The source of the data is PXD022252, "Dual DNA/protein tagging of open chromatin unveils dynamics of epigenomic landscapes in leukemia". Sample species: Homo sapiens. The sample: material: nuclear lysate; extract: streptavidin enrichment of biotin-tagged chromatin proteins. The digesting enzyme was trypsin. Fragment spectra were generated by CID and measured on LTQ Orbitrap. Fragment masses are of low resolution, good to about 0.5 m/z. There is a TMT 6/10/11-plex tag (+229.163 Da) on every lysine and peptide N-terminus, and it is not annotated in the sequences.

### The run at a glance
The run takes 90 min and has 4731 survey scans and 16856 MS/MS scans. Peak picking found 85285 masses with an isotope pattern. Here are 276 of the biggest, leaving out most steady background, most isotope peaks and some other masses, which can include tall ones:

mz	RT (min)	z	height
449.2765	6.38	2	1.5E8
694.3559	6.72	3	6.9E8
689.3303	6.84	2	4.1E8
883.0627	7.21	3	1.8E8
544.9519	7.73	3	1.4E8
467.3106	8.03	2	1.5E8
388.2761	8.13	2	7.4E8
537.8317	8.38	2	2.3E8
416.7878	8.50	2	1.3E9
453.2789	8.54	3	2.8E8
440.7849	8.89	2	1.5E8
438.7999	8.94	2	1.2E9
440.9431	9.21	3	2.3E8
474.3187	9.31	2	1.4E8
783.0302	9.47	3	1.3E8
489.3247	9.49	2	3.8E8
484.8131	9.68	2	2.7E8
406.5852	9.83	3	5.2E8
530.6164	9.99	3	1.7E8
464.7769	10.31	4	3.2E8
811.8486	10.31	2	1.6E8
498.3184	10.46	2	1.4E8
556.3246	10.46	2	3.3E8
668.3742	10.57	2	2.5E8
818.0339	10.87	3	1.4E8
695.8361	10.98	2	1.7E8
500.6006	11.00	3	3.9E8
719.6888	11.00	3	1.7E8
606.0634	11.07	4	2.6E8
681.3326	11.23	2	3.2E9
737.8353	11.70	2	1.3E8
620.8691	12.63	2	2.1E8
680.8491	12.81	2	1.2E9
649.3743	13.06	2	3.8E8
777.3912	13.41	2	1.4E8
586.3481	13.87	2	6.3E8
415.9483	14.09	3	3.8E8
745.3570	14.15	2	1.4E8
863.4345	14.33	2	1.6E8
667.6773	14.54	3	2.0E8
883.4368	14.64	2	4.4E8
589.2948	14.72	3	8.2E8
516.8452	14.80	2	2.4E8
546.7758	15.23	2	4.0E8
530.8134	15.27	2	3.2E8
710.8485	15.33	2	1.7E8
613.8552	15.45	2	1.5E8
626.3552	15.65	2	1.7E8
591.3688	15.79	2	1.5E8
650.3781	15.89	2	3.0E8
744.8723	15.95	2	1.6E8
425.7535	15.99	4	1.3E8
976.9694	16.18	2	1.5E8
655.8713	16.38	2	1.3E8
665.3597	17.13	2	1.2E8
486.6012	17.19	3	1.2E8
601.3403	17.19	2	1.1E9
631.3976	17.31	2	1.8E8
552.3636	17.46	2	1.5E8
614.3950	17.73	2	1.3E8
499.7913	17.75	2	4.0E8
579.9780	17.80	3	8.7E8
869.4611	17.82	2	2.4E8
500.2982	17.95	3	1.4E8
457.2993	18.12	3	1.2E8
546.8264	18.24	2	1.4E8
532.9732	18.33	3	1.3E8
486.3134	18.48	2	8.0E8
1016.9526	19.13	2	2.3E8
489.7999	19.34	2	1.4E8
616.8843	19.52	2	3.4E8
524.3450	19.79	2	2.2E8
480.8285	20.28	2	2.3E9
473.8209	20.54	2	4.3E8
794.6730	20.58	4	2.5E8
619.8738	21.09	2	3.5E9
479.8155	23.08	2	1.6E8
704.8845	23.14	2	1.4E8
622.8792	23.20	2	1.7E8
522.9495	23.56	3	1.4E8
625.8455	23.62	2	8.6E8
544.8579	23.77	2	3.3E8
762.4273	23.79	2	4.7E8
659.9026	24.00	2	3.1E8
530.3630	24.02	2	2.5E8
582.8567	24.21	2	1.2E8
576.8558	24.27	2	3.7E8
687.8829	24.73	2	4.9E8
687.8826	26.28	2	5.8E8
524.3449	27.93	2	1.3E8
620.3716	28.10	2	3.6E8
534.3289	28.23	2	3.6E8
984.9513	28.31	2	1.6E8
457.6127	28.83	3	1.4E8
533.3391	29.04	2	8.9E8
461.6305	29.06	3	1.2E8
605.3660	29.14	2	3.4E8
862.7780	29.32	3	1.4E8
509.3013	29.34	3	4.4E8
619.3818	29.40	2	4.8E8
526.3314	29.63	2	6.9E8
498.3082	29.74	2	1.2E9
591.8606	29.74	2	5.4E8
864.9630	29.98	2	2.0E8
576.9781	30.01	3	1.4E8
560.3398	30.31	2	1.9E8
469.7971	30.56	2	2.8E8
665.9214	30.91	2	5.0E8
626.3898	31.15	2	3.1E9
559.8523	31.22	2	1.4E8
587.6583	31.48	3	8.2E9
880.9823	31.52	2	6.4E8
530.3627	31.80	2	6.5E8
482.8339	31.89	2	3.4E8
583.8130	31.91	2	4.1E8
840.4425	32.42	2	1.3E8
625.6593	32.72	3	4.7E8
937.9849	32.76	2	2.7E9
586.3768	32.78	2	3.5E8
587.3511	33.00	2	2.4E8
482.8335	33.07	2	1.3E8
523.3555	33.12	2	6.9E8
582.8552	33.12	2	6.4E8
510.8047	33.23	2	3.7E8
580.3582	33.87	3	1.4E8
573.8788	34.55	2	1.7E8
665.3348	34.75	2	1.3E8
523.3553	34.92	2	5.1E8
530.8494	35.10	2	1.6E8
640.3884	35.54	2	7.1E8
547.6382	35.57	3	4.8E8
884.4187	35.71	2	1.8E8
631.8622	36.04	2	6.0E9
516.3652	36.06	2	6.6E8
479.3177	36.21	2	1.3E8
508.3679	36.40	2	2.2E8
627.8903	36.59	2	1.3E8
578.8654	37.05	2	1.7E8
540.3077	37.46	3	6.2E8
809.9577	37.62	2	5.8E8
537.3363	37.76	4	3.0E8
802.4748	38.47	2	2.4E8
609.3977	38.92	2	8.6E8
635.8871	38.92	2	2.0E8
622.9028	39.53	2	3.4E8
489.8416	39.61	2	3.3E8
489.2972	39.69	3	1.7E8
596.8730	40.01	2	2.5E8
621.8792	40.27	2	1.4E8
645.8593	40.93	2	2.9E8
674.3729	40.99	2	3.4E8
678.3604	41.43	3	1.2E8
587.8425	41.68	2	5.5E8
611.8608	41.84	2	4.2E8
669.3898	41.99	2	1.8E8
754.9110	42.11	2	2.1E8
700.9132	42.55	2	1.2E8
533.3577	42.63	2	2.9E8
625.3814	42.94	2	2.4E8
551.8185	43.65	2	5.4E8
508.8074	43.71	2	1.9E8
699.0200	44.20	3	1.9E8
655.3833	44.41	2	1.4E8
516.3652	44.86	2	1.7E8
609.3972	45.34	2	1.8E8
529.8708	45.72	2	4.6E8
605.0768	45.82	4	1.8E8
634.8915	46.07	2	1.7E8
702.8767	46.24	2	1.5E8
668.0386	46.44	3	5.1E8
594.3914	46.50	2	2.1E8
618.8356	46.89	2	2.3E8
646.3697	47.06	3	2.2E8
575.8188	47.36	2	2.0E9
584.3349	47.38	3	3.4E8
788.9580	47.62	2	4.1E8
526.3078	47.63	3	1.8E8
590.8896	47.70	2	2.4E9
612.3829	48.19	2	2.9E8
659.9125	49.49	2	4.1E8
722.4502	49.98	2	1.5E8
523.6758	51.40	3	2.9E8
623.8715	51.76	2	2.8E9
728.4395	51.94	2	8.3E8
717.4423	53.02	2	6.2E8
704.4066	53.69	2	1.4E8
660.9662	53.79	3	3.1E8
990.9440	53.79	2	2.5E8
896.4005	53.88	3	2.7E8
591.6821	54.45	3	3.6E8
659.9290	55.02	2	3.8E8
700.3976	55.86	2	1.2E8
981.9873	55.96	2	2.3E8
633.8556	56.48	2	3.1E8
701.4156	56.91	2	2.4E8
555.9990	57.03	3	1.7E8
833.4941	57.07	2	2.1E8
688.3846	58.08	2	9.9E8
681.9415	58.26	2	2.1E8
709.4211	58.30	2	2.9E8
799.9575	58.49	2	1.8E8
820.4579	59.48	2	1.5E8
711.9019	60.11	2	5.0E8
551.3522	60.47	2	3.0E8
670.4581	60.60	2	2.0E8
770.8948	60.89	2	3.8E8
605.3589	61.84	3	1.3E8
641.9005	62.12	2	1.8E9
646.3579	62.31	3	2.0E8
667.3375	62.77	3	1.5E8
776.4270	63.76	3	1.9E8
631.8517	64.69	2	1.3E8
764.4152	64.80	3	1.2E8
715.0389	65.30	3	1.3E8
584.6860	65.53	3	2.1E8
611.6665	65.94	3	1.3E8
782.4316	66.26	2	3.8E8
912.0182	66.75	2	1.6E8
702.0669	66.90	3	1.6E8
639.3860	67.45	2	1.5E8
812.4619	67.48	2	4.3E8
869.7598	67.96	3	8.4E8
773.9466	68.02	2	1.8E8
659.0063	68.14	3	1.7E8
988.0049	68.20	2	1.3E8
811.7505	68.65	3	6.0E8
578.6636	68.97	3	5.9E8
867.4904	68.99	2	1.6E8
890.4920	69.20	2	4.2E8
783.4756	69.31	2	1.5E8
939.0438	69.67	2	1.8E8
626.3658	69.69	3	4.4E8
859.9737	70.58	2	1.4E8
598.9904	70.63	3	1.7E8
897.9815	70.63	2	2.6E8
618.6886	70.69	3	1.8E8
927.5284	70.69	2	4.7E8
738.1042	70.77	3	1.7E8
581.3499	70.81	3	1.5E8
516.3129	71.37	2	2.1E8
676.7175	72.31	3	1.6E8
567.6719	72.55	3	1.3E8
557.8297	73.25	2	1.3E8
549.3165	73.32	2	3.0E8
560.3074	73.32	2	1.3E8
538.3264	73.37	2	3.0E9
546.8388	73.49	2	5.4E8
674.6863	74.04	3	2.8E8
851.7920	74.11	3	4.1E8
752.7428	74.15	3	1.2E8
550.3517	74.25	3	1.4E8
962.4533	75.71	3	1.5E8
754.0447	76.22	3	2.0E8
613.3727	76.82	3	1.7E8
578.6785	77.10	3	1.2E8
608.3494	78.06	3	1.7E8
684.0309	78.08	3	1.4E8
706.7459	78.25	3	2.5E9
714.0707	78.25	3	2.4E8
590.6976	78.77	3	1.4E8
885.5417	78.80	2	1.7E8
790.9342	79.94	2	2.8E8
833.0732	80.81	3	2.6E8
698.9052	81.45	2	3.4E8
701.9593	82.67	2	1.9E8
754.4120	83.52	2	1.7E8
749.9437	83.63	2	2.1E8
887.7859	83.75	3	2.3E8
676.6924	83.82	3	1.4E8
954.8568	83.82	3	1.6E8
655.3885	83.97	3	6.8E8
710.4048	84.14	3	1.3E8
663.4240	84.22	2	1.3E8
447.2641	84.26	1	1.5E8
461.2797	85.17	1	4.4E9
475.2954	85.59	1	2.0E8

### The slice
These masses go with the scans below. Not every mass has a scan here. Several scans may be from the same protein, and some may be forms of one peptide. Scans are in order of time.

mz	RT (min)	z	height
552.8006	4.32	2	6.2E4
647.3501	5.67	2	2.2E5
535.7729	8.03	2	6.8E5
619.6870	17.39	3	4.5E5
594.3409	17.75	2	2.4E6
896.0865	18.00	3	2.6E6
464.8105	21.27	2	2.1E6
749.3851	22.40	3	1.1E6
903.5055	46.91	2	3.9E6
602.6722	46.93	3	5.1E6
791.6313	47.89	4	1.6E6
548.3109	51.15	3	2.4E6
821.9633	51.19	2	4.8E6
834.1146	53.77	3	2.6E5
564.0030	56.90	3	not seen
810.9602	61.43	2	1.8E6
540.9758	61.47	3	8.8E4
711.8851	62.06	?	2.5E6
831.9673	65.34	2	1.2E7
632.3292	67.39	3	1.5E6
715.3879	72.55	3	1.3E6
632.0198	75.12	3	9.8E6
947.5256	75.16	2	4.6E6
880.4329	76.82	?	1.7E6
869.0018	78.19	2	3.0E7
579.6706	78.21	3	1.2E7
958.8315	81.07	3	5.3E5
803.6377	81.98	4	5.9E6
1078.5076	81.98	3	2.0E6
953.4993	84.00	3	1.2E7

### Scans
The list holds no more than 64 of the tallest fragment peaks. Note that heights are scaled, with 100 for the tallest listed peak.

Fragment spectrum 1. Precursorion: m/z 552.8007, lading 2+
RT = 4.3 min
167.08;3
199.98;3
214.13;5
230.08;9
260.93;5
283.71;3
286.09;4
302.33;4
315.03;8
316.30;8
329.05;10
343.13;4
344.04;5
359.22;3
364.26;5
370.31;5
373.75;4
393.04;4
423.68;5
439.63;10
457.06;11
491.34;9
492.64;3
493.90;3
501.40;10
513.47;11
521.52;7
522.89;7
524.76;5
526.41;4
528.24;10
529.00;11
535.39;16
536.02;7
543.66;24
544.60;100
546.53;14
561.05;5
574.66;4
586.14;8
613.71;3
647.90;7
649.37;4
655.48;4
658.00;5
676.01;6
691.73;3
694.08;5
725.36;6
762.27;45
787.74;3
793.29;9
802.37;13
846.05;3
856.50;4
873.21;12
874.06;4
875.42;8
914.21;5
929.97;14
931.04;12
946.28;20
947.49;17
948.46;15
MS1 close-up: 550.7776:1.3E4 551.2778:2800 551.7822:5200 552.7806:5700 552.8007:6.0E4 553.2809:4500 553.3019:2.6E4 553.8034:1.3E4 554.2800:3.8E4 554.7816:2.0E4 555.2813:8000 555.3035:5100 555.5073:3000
Peptide matches:
  LNSNSGAGR, toss-up
Annotated peaks:
y2-H2O: 214.13
y3-NH3: 286.09
b2: 457.06
precursor-H2O(2+): 543.66
y8: 762.27
b6: 802.37
b7-NH3: 856.50
b7: 873.21
b7 iso1: 874.06

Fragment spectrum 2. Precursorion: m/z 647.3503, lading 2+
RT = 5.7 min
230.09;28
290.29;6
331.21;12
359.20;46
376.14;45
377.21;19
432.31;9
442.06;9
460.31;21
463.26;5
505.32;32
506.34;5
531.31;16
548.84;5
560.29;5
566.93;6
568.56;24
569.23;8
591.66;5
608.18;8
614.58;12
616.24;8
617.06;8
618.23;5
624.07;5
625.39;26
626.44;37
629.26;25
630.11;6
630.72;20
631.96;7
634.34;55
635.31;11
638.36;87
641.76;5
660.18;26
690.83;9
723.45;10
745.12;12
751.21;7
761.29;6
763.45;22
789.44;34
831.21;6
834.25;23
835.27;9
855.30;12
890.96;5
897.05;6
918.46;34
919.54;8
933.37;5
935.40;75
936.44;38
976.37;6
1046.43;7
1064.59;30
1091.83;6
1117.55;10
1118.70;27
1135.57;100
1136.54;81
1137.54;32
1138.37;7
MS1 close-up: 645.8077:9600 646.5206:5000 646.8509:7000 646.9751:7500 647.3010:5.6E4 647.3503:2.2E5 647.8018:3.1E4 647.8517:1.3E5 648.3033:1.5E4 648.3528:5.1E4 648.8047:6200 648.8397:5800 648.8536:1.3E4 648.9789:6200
Peptide matches:
  ETAEEEK, near certain
Annotated peaks:
a1: 331.21
b1: 359.20
y1: 376.14
a2: 432.31
b2-H2O: 442.06
b2: 460.31
y2: 505.32
y2 iso1: 506.34
b3: 531.31
y3-H2O: 616.24
y3: 634.34
y3 iso1: 635.31
precursor-H2O(2+): 638.36
b4: 660.18
a5: 761.29
y4: 763.45
b5: 789.44
y5: 834.25
y5 iso1: 835.27
b6: 918.46
b6 iso1: 919.54
y6: 935.40
y6 iso1: 936.44

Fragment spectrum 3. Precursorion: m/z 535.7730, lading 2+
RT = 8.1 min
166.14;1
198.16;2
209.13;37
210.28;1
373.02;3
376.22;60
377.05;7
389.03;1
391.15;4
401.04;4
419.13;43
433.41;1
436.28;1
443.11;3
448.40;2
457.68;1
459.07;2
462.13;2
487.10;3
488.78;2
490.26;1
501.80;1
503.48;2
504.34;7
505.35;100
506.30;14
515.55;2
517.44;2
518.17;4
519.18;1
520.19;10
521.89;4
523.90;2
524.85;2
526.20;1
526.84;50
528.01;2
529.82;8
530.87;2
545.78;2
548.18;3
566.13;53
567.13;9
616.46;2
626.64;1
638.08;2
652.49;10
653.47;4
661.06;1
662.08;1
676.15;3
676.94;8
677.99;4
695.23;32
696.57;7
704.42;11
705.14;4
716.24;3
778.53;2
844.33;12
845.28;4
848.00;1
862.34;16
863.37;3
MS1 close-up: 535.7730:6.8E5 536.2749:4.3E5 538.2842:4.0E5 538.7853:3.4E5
Peptide matches: no peptide assigned

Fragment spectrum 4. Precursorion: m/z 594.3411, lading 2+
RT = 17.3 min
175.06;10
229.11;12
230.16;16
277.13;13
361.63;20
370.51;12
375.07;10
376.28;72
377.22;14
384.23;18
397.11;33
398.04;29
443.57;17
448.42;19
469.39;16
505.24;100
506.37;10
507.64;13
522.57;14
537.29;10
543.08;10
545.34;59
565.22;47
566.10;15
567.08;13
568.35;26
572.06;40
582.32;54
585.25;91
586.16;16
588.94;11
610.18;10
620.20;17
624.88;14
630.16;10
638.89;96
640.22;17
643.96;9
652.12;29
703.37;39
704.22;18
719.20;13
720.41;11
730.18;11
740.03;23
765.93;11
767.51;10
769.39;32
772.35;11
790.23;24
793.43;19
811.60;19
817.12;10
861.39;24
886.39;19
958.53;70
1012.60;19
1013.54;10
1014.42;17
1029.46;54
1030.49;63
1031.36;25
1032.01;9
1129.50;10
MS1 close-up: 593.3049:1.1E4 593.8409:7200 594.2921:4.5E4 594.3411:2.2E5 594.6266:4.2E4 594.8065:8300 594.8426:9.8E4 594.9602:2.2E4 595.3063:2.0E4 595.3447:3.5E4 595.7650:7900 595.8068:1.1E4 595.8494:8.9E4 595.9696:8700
Peptide matches:
  PAAVATAMAR, near certain
Annotated peaks:
y1: 175.06
b3: 469.39
b4: 568.35
precursor-H2O(2+): 585.25
y6: 620.20
y7: 719.20
y8: 790.23
b7-H2O: 793.43
y9: 861.39

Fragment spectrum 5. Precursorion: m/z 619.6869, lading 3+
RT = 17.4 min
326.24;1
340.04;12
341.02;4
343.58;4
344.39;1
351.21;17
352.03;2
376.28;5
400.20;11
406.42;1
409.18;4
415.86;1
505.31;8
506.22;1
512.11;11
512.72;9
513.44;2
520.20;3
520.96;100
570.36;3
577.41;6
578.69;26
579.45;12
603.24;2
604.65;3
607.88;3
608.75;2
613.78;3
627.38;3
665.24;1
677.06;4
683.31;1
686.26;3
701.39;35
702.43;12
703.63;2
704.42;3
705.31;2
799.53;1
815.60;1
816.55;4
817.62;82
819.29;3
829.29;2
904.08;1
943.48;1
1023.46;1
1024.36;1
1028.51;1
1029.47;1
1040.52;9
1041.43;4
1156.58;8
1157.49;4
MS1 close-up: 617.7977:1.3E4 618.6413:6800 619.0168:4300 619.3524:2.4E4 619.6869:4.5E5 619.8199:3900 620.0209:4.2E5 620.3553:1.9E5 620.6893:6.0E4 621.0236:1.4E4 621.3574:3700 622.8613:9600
Peptide matches:
  SSQATLPNQPVEK, near certain
Annotated peaks:
y4(2+): 351.21
y1: 376.28
b6-H2O(2+): 400.20
b6(2+): 409.18
y2: 505.31
y2 iso1: 506.22
y7-H2O(2+) or y7-NH3(2+): 512.11
y7(2+): 520.96
y8(2+): 577.41
b9(2+): 578.69
precursor-H2O(3+): 613.78
b10(2+): 627.38
b11(2+): 677.06
b5-H2O: 686.26
y4: 701.39
y4 iso1: 702.43
b5: 704.42
b6: 817.62
y6: 943.48
b8: 1028.51
b8 iso1: 1029.47
y7: 1040.52
y7 iso1: 1041.43
b9: 1156.58
b9 iso1: 1157.49

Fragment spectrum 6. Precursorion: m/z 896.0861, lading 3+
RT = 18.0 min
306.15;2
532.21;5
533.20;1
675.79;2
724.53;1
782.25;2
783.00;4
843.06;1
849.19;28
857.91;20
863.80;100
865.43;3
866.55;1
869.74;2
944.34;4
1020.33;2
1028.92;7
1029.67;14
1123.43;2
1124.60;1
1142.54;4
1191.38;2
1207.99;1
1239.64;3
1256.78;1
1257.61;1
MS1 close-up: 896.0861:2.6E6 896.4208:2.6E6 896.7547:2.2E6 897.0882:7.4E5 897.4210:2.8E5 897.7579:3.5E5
Peptide matches:
  ANEAGGQVGPEAPRPPETS[Phospho]PEMR, likely
Annotated peaks:
y2: 306.15
y4: 532.21
y4 iso1: 533.20
y12-H3PO4(2+): 675.79
precursor-H3PO4(3+): 863.80
b17(2+): 944.34
b19-H3PO4(2+): 1028.92
y9: 1123.43
y9 iso1: 1124.60
b21-H3PO4(2+): 1142.54
b11: 1239.64

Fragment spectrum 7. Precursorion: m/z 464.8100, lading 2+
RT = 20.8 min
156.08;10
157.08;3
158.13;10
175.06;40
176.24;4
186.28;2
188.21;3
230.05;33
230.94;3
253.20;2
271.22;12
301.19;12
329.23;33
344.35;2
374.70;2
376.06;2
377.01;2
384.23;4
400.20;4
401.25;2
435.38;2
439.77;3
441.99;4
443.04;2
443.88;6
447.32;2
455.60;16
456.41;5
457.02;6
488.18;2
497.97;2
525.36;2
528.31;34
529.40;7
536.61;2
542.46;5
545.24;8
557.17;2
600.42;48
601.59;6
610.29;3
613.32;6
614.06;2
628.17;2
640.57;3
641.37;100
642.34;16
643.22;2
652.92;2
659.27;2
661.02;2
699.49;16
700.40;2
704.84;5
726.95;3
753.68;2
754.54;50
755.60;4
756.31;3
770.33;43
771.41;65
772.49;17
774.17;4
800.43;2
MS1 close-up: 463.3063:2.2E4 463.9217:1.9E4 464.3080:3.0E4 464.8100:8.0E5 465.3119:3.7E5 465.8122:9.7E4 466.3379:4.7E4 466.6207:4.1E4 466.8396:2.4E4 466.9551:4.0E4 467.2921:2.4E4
Peptide matches:
  VAGALLR, very likely
Annotated peaks:
y1-NH3: 158.13
y1: 175.06
y2-NH3: 271.22
a1: 301.19
b1: 329.23
y3-NH3: 384.23
b2: 400.20
y3: 401.25
precursor-H2O(2+): 455.60
b4: 528.31
y6: 600.42
y6 iso1: 601.59
b5: 641.37
b5 iso1: 642.34
b6: 754.54
b6 iso1: 755.60

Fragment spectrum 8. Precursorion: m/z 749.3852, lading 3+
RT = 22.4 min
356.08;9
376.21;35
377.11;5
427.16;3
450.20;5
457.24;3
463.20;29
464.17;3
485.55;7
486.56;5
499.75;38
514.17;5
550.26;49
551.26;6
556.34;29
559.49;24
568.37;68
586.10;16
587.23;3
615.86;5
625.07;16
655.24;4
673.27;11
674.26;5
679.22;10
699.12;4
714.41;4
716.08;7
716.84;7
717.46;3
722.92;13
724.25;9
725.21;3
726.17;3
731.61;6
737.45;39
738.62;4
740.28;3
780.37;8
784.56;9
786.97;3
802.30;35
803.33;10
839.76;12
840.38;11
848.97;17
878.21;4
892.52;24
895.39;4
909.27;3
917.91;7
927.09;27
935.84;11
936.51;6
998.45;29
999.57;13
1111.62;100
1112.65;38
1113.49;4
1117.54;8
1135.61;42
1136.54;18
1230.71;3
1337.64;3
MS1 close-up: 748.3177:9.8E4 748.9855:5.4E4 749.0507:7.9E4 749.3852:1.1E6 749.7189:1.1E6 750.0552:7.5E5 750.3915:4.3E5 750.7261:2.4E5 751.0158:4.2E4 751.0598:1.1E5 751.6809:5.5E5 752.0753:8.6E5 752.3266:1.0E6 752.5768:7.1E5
Peptide matches:
  EGEEQPVLPEETESSK, near certain
Annotated peaks:
y1: 376.21
y1 iso1: 377.11
y2: 463.20
y2 iso1: 464.17
b7(2+): 499.75
y3: 550.26
y3 iso1: 551.26
b8(2+): 556.34
y8(2+): 568.37
y9-H2O(2+): 615.86
y9(2+): 625.07
y4: 679.22
y11(2+): 722.92
y5: 780.37
b12(2+): 784.56
y12(2+): 786.97
b5: 802.30
b5 iso1: 803.33
b13-H2O(2+): 839.76
b13(2+): 848.97
b14(2+): 892.52
y6: 909.27
b15-H2O(2+): 927.09
b15(2+): 935.84
b7: 998.45
b7 iso1: 999.57
b8: 1111.62
b8 iso1: 1112.65
y8-H2O: 1117.54
y8: 1135.61
y8 iso1: 1136.54
b10: 1337.64

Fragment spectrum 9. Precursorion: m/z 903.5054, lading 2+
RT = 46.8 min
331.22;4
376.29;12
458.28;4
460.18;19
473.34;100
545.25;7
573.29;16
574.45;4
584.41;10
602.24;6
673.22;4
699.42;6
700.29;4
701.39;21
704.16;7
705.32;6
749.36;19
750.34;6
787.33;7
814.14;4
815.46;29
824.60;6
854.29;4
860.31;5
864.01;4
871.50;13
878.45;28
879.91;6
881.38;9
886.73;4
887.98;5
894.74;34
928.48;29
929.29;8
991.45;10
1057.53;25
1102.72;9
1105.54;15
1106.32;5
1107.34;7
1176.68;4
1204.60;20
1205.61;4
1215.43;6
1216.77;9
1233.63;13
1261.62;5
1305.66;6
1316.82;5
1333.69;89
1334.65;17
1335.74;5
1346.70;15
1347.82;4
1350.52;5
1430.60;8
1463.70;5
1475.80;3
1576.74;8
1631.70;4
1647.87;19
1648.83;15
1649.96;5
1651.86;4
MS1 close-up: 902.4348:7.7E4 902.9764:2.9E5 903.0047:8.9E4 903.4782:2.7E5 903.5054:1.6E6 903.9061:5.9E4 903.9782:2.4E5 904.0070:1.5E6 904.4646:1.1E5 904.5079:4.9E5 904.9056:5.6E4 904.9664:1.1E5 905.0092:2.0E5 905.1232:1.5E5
Peptide matches:
  TEIQNIEFEPK, near certain
Annotated peaks:
b1: 331.22
y1: 376.29
b2: 460.18
y2: 473.34
a3: 545.25
b3: 573.29
b3 iso1: 574.45
y3-H2O: 584.41
y3: 602.24
b4: 701.39
y4: 749.36
y4 iso1: 750.34
a5: 787.33
b5: 815.46
y5: 878.45
precursor-H2O(2+): 894.74
b6: 928.48
b6 iso1: 929.29
y6: 991.45
b7: 1057.53
y7: 1105.54
a8: 1176.68
b8: 1204.60
b8 iso1: 1205.61
y8: 1233.63
a9: 1305.66
b9: 1333.69
b9 iso1: 1334.65
y9: 1346.70
y9 iso1: 1347.82
b10: 1430.60
y10: 1475.80

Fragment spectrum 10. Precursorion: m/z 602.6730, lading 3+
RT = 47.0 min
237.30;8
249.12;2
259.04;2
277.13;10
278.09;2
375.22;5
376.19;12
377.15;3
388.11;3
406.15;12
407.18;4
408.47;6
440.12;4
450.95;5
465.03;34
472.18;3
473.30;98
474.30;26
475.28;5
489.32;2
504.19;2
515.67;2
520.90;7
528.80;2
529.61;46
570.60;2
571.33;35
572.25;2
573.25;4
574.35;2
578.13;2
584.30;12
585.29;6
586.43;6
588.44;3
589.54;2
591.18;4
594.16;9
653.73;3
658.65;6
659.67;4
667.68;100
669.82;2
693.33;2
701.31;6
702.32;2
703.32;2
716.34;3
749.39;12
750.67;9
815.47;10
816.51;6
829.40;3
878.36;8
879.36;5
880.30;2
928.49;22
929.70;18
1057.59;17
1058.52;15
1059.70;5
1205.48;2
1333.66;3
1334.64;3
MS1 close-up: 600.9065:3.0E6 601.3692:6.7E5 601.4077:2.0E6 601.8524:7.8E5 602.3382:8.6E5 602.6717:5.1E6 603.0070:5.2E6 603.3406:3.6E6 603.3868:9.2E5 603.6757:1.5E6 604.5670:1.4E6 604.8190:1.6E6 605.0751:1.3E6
The same neutral mass as scan 9, at another charge and at about the same time. The peaks in common include that scan's b5, b6, b7, b9, y1, y2, y4 and y5.
Peptide matches:
  TEIQNIEFEPK, near certain
Annotated peaks:
y2(2+): 237.30
y4(2+): 375.22
y1: 376.19
y1 iso1: 377.15
b5(2+): 408.47
b6(2+): 465.03
y2: 473.30
y2 iso1: 474.30
b7(2+): 529.61
b3: 573.25
b3 iso1: 574.35
y3-H2O: 584.30
b9(2+): 667.68
b4: 701.31
b4 iso1: 702.32
y4: 749.39
b5: 815.47
b5 iso1: 816.51
y5: 878.36
y5 iso1: 879.36
b6: 928.49
b7: 1057.59
b9: 1333.66
b9 iso1: 1334.64

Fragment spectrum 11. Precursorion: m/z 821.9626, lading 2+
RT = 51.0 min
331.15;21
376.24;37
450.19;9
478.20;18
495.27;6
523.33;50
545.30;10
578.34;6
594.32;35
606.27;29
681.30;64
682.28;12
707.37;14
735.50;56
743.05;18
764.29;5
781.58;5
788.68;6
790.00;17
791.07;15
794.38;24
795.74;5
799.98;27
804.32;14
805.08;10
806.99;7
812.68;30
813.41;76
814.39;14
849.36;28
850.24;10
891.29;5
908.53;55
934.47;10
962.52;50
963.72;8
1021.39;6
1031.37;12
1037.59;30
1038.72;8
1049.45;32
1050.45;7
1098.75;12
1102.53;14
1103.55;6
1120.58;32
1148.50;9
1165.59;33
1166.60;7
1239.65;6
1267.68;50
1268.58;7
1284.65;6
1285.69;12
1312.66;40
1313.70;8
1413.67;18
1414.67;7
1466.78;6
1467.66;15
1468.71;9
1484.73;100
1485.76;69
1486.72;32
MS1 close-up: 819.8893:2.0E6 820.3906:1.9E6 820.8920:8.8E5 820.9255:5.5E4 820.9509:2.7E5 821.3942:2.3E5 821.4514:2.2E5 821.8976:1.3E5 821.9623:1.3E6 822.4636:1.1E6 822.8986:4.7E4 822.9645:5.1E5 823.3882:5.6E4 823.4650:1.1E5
Peptide matches:
  TFQENLSAFK, near certain
Annotated peaks:
b1: 331.15
y1: 376.24
a2: 450.19
b2: 478.20
y2: 523.33
a3: 578.34
y3: 594.32
b3: 606.27
y4: 681.30
y4 iso1: 682.28
a4: 707.37
b4: 735.50
y5: 794.38
b5: 849.36
b5 iso1: 850.24
y6: 908.53
a6: 934.47
b6: 962.52
y7: 1037.59
y7 iso1: 1038.72
b7: 1049.45
b7 iso1: 1050.45
b8-H2O: 1102.53
b8: 1120.58
y8-NH3: 1148.50
y8: 1165.59
y8 iso1: 1166.60
a9: 1239.65
b9: 1267.68
b9 iso1: 1268.58
y9: 1312.66
y9 iso1: 1313.70

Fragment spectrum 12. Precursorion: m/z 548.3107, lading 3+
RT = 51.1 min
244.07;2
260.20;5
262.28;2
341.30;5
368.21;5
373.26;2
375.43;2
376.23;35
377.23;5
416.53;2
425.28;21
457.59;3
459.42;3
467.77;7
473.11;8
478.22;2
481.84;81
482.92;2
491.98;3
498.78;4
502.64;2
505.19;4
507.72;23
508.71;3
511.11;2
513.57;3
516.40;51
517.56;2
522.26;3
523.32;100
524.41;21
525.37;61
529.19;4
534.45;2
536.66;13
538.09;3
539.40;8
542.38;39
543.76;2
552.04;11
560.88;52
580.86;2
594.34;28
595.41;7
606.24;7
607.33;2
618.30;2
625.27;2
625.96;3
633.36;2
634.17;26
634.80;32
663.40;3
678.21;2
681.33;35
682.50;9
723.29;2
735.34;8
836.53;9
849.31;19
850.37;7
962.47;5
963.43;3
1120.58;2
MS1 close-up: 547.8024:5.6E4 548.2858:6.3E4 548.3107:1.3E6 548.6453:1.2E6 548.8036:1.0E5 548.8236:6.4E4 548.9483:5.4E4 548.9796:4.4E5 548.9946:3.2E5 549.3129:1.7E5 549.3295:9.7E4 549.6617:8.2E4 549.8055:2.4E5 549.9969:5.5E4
Same neutral mass as scan 11, in a different charge state and at about the same time. The peaks in common include that scan's b4, b5, b6, b8, y1, y2, y3 and y4.
Peptide matches:
  TFQENLSAFK, near certain
Annotated peaks:
y4(2+): 341.30
y1: 376.23
y1 iso1: 377.23
b5(2+): 425.28
b2: 478.22
b6(2+): 481.84
b7-H2O(2+): 516.40
y2: 523.32
y2 iso1: 524.41
b7(2+): 525.37
precursor-H2O(3+): 542.38
b8-H2O(2+): 552.04
b8(2+): 560.88
y3: 594.34
y3 iso1: 595.41
b3: 606.24
b3 iso1: 607.33
b9(2+): 634.80
y4-H2O: 663.40
y4: 681.33
y4 iso1: 682.50
b4: 735.34
b5: 849.31
b5 iso1: 850.37
b6: 962.47
b6 iso1: 963.43
b8: 1120.58

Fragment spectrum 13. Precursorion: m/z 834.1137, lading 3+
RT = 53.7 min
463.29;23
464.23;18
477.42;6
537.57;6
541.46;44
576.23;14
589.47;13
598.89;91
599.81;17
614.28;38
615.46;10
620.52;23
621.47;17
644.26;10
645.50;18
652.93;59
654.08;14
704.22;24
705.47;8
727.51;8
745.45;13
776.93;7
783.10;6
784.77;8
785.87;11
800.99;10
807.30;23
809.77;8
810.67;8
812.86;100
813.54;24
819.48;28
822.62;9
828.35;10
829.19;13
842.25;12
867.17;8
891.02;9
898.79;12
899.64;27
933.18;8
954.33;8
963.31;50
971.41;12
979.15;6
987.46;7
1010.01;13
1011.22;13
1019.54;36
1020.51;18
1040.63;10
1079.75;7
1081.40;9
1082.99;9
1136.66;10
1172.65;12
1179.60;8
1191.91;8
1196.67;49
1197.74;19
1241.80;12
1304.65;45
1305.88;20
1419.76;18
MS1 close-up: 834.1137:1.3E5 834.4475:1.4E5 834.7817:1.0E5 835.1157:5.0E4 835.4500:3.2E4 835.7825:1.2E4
Peptide matches:
  SILAMHAQDPQM[Oxidation]LDQLSK, near certain
Annotated peaks:
y2: 463.29
b7(2+): 477.42
b8(2+): 541.46
y3: 576.23
b9(2+): 598.89
b4: 614.28
b4 iso1: 615.46
y9(2+): 652.93
y4: 704.22
b5: 745.45
b12(2+): 784.77
y12(2+): 809.77
y5: 819.48
precursor-H2O(3+): 828.35
b14(2+): 898.79
b15(2+): 963.31
b16(2+): 1019.54
y7: 1079.75
b8: 1081.40
b9: 1196.67
b9 iso1: 1197.74
y9: 1304.65
y10: 1419.76

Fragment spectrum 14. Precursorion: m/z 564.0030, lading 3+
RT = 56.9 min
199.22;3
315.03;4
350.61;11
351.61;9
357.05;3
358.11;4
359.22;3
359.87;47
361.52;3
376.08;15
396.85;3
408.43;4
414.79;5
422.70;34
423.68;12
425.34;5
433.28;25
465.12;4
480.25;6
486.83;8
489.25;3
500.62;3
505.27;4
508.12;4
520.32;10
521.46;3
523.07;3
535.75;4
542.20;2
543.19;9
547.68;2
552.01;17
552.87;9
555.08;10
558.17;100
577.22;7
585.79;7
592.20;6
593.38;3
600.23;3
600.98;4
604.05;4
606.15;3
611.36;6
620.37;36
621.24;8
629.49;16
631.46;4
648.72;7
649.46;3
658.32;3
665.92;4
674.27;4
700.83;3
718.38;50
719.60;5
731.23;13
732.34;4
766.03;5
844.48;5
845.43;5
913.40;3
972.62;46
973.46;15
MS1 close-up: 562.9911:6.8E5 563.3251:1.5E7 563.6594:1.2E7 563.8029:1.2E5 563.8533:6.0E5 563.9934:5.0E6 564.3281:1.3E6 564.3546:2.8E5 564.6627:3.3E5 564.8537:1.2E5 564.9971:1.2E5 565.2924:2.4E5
Peptide matches: no reliable match

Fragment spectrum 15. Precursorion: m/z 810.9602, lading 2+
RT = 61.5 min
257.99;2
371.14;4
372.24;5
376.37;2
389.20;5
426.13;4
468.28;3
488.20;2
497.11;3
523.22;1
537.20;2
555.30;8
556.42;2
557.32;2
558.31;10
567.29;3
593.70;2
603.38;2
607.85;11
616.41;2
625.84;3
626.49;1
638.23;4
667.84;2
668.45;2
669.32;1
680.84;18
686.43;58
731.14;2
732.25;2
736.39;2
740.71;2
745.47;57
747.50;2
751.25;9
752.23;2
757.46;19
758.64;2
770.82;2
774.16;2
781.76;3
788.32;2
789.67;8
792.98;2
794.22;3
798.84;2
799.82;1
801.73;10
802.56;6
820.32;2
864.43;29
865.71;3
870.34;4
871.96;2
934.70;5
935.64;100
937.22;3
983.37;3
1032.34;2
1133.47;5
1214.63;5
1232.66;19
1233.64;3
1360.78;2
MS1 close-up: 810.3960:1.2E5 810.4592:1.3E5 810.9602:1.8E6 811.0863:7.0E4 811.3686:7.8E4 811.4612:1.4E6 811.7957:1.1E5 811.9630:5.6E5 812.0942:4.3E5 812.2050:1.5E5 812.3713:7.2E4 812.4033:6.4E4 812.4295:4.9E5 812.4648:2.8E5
Peptide matches:
  GHVDILAPTVQEL, near certain
Annotated peaks:
y3-H2O: 371.14
y3-NH3: 372.24
y3: 389.20
b9-H2O(2+): 558.31
b10-H2O(2+): 607.85
b4: 638.23
y12(2+): 667.84
b11(2+): 680.84
y6: 686.43
b12(2+): 745.47
b5: 751.25
b5 iso1: 752.23
y7: 757.46
y7 iso1: 758.64
precursor-H2O(2+): 801.73
b6: 864.43
y8: 870.34
b7: 935.64
y9: 983.37
b9: 1133.47
b10-H2O: 1214.63
b10: 1232.66
b10 iso1: 1233.64

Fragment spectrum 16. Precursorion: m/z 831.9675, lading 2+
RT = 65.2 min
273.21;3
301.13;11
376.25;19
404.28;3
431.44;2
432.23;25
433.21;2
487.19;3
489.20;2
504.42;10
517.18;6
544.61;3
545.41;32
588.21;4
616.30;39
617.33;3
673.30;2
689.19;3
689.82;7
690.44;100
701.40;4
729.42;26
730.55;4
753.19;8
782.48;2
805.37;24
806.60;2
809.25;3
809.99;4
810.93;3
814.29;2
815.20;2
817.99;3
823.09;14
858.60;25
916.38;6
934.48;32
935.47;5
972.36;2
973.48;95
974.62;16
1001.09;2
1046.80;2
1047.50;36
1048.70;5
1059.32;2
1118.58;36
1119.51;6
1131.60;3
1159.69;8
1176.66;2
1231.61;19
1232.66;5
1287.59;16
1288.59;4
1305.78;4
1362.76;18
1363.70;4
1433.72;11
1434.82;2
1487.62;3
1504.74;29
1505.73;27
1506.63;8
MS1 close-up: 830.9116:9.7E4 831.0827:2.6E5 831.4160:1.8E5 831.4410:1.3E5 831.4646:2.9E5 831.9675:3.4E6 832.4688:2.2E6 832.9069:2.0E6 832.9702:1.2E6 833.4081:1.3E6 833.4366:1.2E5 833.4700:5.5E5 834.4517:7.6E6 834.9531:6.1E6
Peptide matches:
  AMLAIEDWQK, near certain
Annotated peaks:
a1: 273.21
b1: 301.13
y1: 376.25
a2: 404.28
b2: 432.23
b2 iso1: 433.21
y2-NH3: 487.19
y2: 504.42
a3: 517.18
b3: 545.41
a4: 588.21
b4: 616.30
b4 iso1: 617.33
y3: 690.44
a5: 701.40
b5: 729.42
b5 iso1: 730.55
y4: 805.37
precursor-H2O(2+): 823.09
b6: 858.60
y5-H2O: 916.38
y5: 934.48
y5 iso1: 935.47
b7: 973.48
b7 iso1: 974.62
y6: 1047.50
y6 iso1: 1048.70
y7: 1118.58
y7 iso1: 1119.51
a8: 1131.60
b8: 1159.69
y8: 1231.61
y8 iso1: 1232.66
b9: 1287.59
b9 iso1: 1288.59
y9: 1362.76
y9 iso1: 1363.70

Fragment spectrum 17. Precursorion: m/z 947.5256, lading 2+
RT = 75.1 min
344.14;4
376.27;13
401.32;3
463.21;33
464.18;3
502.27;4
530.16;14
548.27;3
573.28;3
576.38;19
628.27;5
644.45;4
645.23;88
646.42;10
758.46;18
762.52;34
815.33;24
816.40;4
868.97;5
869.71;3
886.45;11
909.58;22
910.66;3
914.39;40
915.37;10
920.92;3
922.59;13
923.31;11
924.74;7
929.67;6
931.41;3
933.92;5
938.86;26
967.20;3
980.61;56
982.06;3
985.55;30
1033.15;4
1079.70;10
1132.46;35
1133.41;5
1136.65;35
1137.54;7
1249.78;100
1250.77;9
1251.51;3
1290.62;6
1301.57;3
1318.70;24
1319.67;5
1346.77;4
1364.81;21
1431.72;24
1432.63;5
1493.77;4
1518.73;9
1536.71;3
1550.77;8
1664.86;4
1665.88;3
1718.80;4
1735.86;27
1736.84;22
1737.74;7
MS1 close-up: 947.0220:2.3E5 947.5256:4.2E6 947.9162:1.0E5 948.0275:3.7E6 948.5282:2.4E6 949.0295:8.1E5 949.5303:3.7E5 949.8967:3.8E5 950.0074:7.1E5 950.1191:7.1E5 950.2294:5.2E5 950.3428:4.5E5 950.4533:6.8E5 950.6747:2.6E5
Peptide matches:
  NGEDLGVAFWISK, near certain
Annotated peaks:
b1: 344.14
y1: 376.27
b2: 401.32
y2: 463.21
y2 iso1: 464.18
a3: 502.27
b3: 530.16
y3: 576.38
b4-NH3: 628.27
b4: 645.23
b4 iso1: 646.42
b5: 758.46
y4: 762.52
b6: 815.33
b6 iso1: 816.40
a7: 886.45
y5: 909.58
y5 iso1: 910.66
b7: 914.39
b7 iso1: 915.37
y6: 980.61
b8: 985.55
y7: 1079.70
b9: 1132.46
b9 iso1: 1133.41
y8: 1136.65
y8 iso1: 1137.54
y9: 1249.78
y9 iso1: 1250.77
a10: 1290.62
b10-NH3: 1301.57
b10: 1318.70
b10 iso1: 1319.67
y10-H2O: 1346.77
y10: 1364.81
b11: 1431.72
b11 iso1: 1432.63
y11: 1493.77
b12: 1518.73
y12: 1550.77

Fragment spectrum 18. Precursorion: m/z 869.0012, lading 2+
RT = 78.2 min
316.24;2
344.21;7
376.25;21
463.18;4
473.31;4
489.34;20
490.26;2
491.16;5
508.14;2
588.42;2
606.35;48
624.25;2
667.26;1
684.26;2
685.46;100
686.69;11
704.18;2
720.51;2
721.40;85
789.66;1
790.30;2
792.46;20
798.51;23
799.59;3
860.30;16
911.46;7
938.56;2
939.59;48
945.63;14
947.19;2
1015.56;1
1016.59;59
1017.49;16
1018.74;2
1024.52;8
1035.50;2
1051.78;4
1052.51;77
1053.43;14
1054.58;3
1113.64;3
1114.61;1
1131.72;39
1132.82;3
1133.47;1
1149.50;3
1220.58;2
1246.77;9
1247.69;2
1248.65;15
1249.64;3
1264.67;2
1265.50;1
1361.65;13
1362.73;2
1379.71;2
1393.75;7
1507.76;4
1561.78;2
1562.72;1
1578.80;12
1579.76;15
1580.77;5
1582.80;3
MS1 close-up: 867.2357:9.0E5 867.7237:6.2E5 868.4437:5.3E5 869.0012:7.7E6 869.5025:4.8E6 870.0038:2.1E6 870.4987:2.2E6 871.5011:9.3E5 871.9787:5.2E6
Peptide matches:
  NFDDAFLPVLK, near certain
Annotated peaks:
a1: 316.24
b1: 344.21
y1: 376.25
a2: 463.18
b2-H2O: 473.31
y2: 489.34
y2 iso1: 490.26
b2: 491.16
y3: 588.42
b3: 606.35
y4: 685.46
b4: 721.40
b5: 792.46
y5: 798.51
y5 iso1: 799.59
precursor-H2O(2+): 860.30
a6: 911.46
b6: 939.59
y6: 945.63
y7: 1016.59
y7 iso1: 1017.49
a7: 1024.52
b7-NH3: 1035.50
b7: 1052.51
b7 iso1: 1053.43
y8-H2O: 1113.64
y8: 1131.72
y8 iso1: 1132.82
b8: 1149.50
y9: 1246.77
y9 iso1: 1247.69
b9: 1248.65
b9 iso1: 1249.64
b10: 1361.65
b10 iso1: 1362.73
y10: 1393.75

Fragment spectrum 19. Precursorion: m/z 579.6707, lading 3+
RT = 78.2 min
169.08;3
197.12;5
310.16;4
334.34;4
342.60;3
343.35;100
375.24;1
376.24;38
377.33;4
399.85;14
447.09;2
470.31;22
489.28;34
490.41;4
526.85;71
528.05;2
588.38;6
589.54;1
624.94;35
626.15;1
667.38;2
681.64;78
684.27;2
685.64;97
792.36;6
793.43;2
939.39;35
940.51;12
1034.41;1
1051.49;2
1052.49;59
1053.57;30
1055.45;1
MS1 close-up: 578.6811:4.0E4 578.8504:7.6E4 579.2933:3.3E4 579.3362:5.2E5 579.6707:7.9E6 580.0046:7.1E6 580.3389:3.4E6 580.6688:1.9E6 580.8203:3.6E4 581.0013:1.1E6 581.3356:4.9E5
The same neutral mass as scan 18, in a different charge state and at about the same time. Recurring here: that scan's b5, b6, b7, y1, y2, y3 and y4.
Peptide matches:
  NFDDAFLPVLK, near certain
Annotated peaks:
y4(2+): 343.35
y1: 376.24
y1 iso1: 377.33
y5(2+): 399.85
b6(2+): 470.31
y2: 489.28
y2 iso1: 490.41
b7(2+): 526.85
y3: 588.38
y3 iso1: 589.54
b9(2+): 624.94
b10(2+): 681.64
y4: 685.64
b5: 792.36
b5 iso1: 793.43
b6: 939.39
b6 iso1: 940.51
b7: 1052.49
b7 iso1: 1053.57

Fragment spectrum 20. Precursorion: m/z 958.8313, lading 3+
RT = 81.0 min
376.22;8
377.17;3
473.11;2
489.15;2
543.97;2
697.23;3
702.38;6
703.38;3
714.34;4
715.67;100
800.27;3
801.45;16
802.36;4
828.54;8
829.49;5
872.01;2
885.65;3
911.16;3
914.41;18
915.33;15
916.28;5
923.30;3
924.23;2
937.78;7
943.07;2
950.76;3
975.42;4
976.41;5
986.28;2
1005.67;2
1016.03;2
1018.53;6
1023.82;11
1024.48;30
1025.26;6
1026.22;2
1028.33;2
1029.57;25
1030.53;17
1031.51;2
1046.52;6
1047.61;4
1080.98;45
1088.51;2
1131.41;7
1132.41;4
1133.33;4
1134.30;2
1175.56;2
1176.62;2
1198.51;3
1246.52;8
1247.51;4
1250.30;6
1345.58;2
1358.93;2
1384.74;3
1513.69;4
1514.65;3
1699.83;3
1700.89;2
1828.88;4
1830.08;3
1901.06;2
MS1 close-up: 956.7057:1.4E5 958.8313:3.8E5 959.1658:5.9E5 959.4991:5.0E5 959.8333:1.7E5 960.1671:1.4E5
Peptide matches:
  TAAASAVLDPEEEWEAM[Oxidation]LPELK, near certain
Annotated peaks:
y1: 376.22
y1 iso1: 377.17
b6: 702.38
b6 iso1: 703.38
y4: 715.67
b7: 801.45
b7 iso1: 802.36
y5: 828.54
y5 iso1: 829.49
b8 or y13-H2O(2+): 914.41
y6: 975.42
b17(2+): 1024.48
b9: 1029.57
b9 iso1: 1030.53
y7: 1046.52
y7 iso1: 1047.61
b18(2+): 1080.98
y8: 1175.56
y8 iso1: 1176.62
b21(2+): 1250.30
b12: 1384.74
b13: 1513.69
b13 iso1: 1514.65
b14: 1699.83
b14 iso1: 1700.89
b15: 1828.88

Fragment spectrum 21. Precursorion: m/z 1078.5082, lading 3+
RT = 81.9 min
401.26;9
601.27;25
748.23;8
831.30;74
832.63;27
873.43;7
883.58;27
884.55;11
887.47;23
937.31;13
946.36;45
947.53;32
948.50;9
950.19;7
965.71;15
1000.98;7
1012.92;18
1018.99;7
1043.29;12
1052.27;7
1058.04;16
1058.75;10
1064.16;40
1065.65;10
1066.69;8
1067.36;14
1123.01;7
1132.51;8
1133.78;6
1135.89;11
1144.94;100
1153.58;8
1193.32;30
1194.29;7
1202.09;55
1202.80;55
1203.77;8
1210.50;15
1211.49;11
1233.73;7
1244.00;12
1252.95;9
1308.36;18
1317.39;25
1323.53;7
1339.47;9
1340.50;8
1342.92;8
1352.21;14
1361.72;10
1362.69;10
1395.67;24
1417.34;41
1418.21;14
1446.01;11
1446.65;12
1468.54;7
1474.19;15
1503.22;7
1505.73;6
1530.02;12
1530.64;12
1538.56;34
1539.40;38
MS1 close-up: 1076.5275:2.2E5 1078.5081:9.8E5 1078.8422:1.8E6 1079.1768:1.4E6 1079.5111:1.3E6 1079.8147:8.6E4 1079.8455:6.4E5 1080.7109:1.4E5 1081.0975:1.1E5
Peptide matches: unassigned

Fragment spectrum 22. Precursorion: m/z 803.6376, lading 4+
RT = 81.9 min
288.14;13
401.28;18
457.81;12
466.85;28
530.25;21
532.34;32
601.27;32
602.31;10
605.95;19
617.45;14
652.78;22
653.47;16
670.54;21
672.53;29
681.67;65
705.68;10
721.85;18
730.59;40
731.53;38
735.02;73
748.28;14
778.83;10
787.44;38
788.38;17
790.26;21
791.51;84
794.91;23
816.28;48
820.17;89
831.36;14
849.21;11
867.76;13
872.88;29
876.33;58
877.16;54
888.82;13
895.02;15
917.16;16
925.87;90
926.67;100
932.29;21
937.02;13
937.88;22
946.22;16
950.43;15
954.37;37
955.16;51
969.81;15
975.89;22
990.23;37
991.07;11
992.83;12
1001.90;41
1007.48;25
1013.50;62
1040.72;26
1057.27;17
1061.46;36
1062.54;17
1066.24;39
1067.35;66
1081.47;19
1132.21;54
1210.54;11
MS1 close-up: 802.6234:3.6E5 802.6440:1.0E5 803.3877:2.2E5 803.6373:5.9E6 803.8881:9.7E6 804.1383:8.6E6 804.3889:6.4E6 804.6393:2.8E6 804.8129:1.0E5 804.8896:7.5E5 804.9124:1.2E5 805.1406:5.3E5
Peptide matches:
  NTSSETTMEEELGLVGATADDTEAELIR, near certain
Annotated peaks:
y2: 288.14
y3: 401.28
y4: 530.25
b3: 532.34
y5: 601.27
y5 iso1: 602.31
y11(2+): 617.45
y12(2+): 652.78
y6 or y14(2+): 730.59
b5: 748.28
y15(2+): 787.44
y16(2+): 816.28
y7: 831.36
b6: 849.21
y17(2+): 872.88
b14(2+): 876.33
b15(2+): 925.87
y18(2+): 937.02
b7: 950.43
b16(2+): 954.37
b17(2+): 990.23
y19(2+): 1001.90
b18(2+): 1040.72
y9: 1061.46
y9 iso1: 1062.54
y20(2+): 1066.24
b8: 1081.47
b9: 1210.54

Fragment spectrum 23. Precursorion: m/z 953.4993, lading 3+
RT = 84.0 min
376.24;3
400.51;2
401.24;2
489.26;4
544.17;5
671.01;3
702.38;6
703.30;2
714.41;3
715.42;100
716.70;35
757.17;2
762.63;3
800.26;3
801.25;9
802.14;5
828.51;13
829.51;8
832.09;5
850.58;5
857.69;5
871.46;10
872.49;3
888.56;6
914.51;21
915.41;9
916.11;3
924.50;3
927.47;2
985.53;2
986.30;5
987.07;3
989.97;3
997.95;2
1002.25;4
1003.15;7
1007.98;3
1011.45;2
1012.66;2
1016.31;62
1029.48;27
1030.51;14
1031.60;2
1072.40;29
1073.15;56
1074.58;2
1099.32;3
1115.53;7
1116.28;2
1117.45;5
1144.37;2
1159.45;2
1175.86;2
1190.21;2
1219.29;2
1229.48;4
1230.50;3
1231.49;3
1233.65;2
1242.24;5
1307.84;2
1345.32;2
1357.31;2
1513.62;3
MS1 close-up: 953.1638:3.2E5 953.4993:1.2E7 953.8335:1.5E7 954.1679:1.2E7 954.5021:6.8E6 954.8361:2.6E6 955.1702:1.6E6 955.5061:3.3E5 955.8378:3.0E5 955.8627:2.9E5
Compared with scan 20, the neutral mass is about 16.00 Da lighter. Recurring here: scan 20's b6, b7, b13, y1, y4 and y5. Moved by the same mass, divided by the ion's charge: that scan's b17(2+) to 1016.31, b21(2+) to 1242.24, y7 to 1030.51.
Peptide matches:
  TAAASAVLDPEEEWEAMLPELK, near certain
Annotated peaks:
y1: 376.24
y2: 489.26
b4: 544.17
b6: 702.38
b6 iso1: 703.30
y4: 715.42
b7: 801.25
b7 iso1: 802.14
y5: 828.51
y5 iso1: 829.51
b8: 914.51
b9-H2O: 1011.45
b17(2+): 1016.31
b9 or y15(2+): 1029.48
y7: 1030.51
y7 iso1: 1031.60
b18(2+): 1072.40
b21(2+): 1242.24
b13: 1513.62

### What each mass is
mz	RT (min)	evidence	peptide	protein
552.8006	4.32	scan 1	LNSNSGAGR (uncertain)	UBR5, if the peptide is right
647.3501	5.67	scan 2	ETAEEEK	GOLGB1
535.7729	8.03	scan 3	unlabelled	-
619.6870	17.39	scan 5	SSQATLPNQPVEK	FANCI
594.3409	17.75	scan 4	PAAVATAMAR	FANCI
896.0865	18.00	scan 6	ANEAGGQVGPEAPRPPETS[Phospho]PEMR (uncertain)	EHBP1L1, if the peptide is right
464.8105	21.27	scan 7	VAGALLR	FANCI
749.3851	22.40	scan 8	EGEEQPVLPEETESSK	UBR5
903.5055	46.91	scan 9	TEIQNIEFEPK	SHPRH
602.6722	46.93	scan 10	TEIQNIEFEPK	SHPRH
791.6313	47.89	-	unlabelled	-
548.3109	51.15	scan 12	TFQENLSAFK	SHPRH
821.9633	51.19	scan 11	TFQENLSAFK	SHPRH
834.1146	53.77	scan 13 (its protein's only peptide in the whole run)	SILAMHAQDPQM[Oxidation]LDQLSK	LDB1 (rests on one peptide)
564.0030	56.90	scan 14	unlabelled	-
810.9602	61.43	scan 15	GHVDILAPTVQEL	DDX1
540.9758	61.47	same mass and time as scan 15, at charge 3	GHVDILAPTVQEL	DDX1
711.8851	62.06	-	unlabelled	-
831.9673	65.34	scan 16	AMLAIEDWQK	EHBP1L1 (or a close relative)
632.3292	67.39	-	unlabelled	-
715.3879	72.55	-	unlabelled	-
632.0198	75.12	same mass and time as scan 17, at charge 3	NGEDLGVAFWISK	HNRNPUL2
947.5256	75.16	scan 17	NGEDLGVAFWISK	HNRNPUL2
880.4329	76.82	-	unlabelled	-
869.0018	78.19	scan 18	NFDDAFLPVLK	PSME4
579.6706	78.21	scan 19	NFDDAFLPVLK	PSME4
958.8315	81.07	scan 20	TAAASAVLDPEEEWEAM[Oxidation]LPELK	NCAPD2
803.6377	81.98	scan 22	NTSSETTMEEELGLVGATADDTEAELIR	NCAPD2
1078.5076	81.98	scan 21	unlabelled	-
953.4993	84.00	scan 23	TAAASAVLDPEEEWEAMLPELK	NCAPD2

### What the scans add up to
- Scans 4, 5 and 7: 3 peptides of Fanconi anemia group I protein (FANCI, Q9NVI1). These scans cover residues 42-48, 1120-1132 and 1233-1242 of its 1328 residues.
- Scans 9, 10, 11 and 12: 2 peptides of E3 ubiquitin-protein ligase SHPRH (SHPRH, Q149N8). These scans cover residues 424-434 and 1563-1572 of its 1683 residues.
- Scans 20, 22 and 23: 2 peptides of Condensin complex subunit 1 (NCAPD2, Q15021). These scans cover residues 466-487 and 970-997 of its 1401 residues.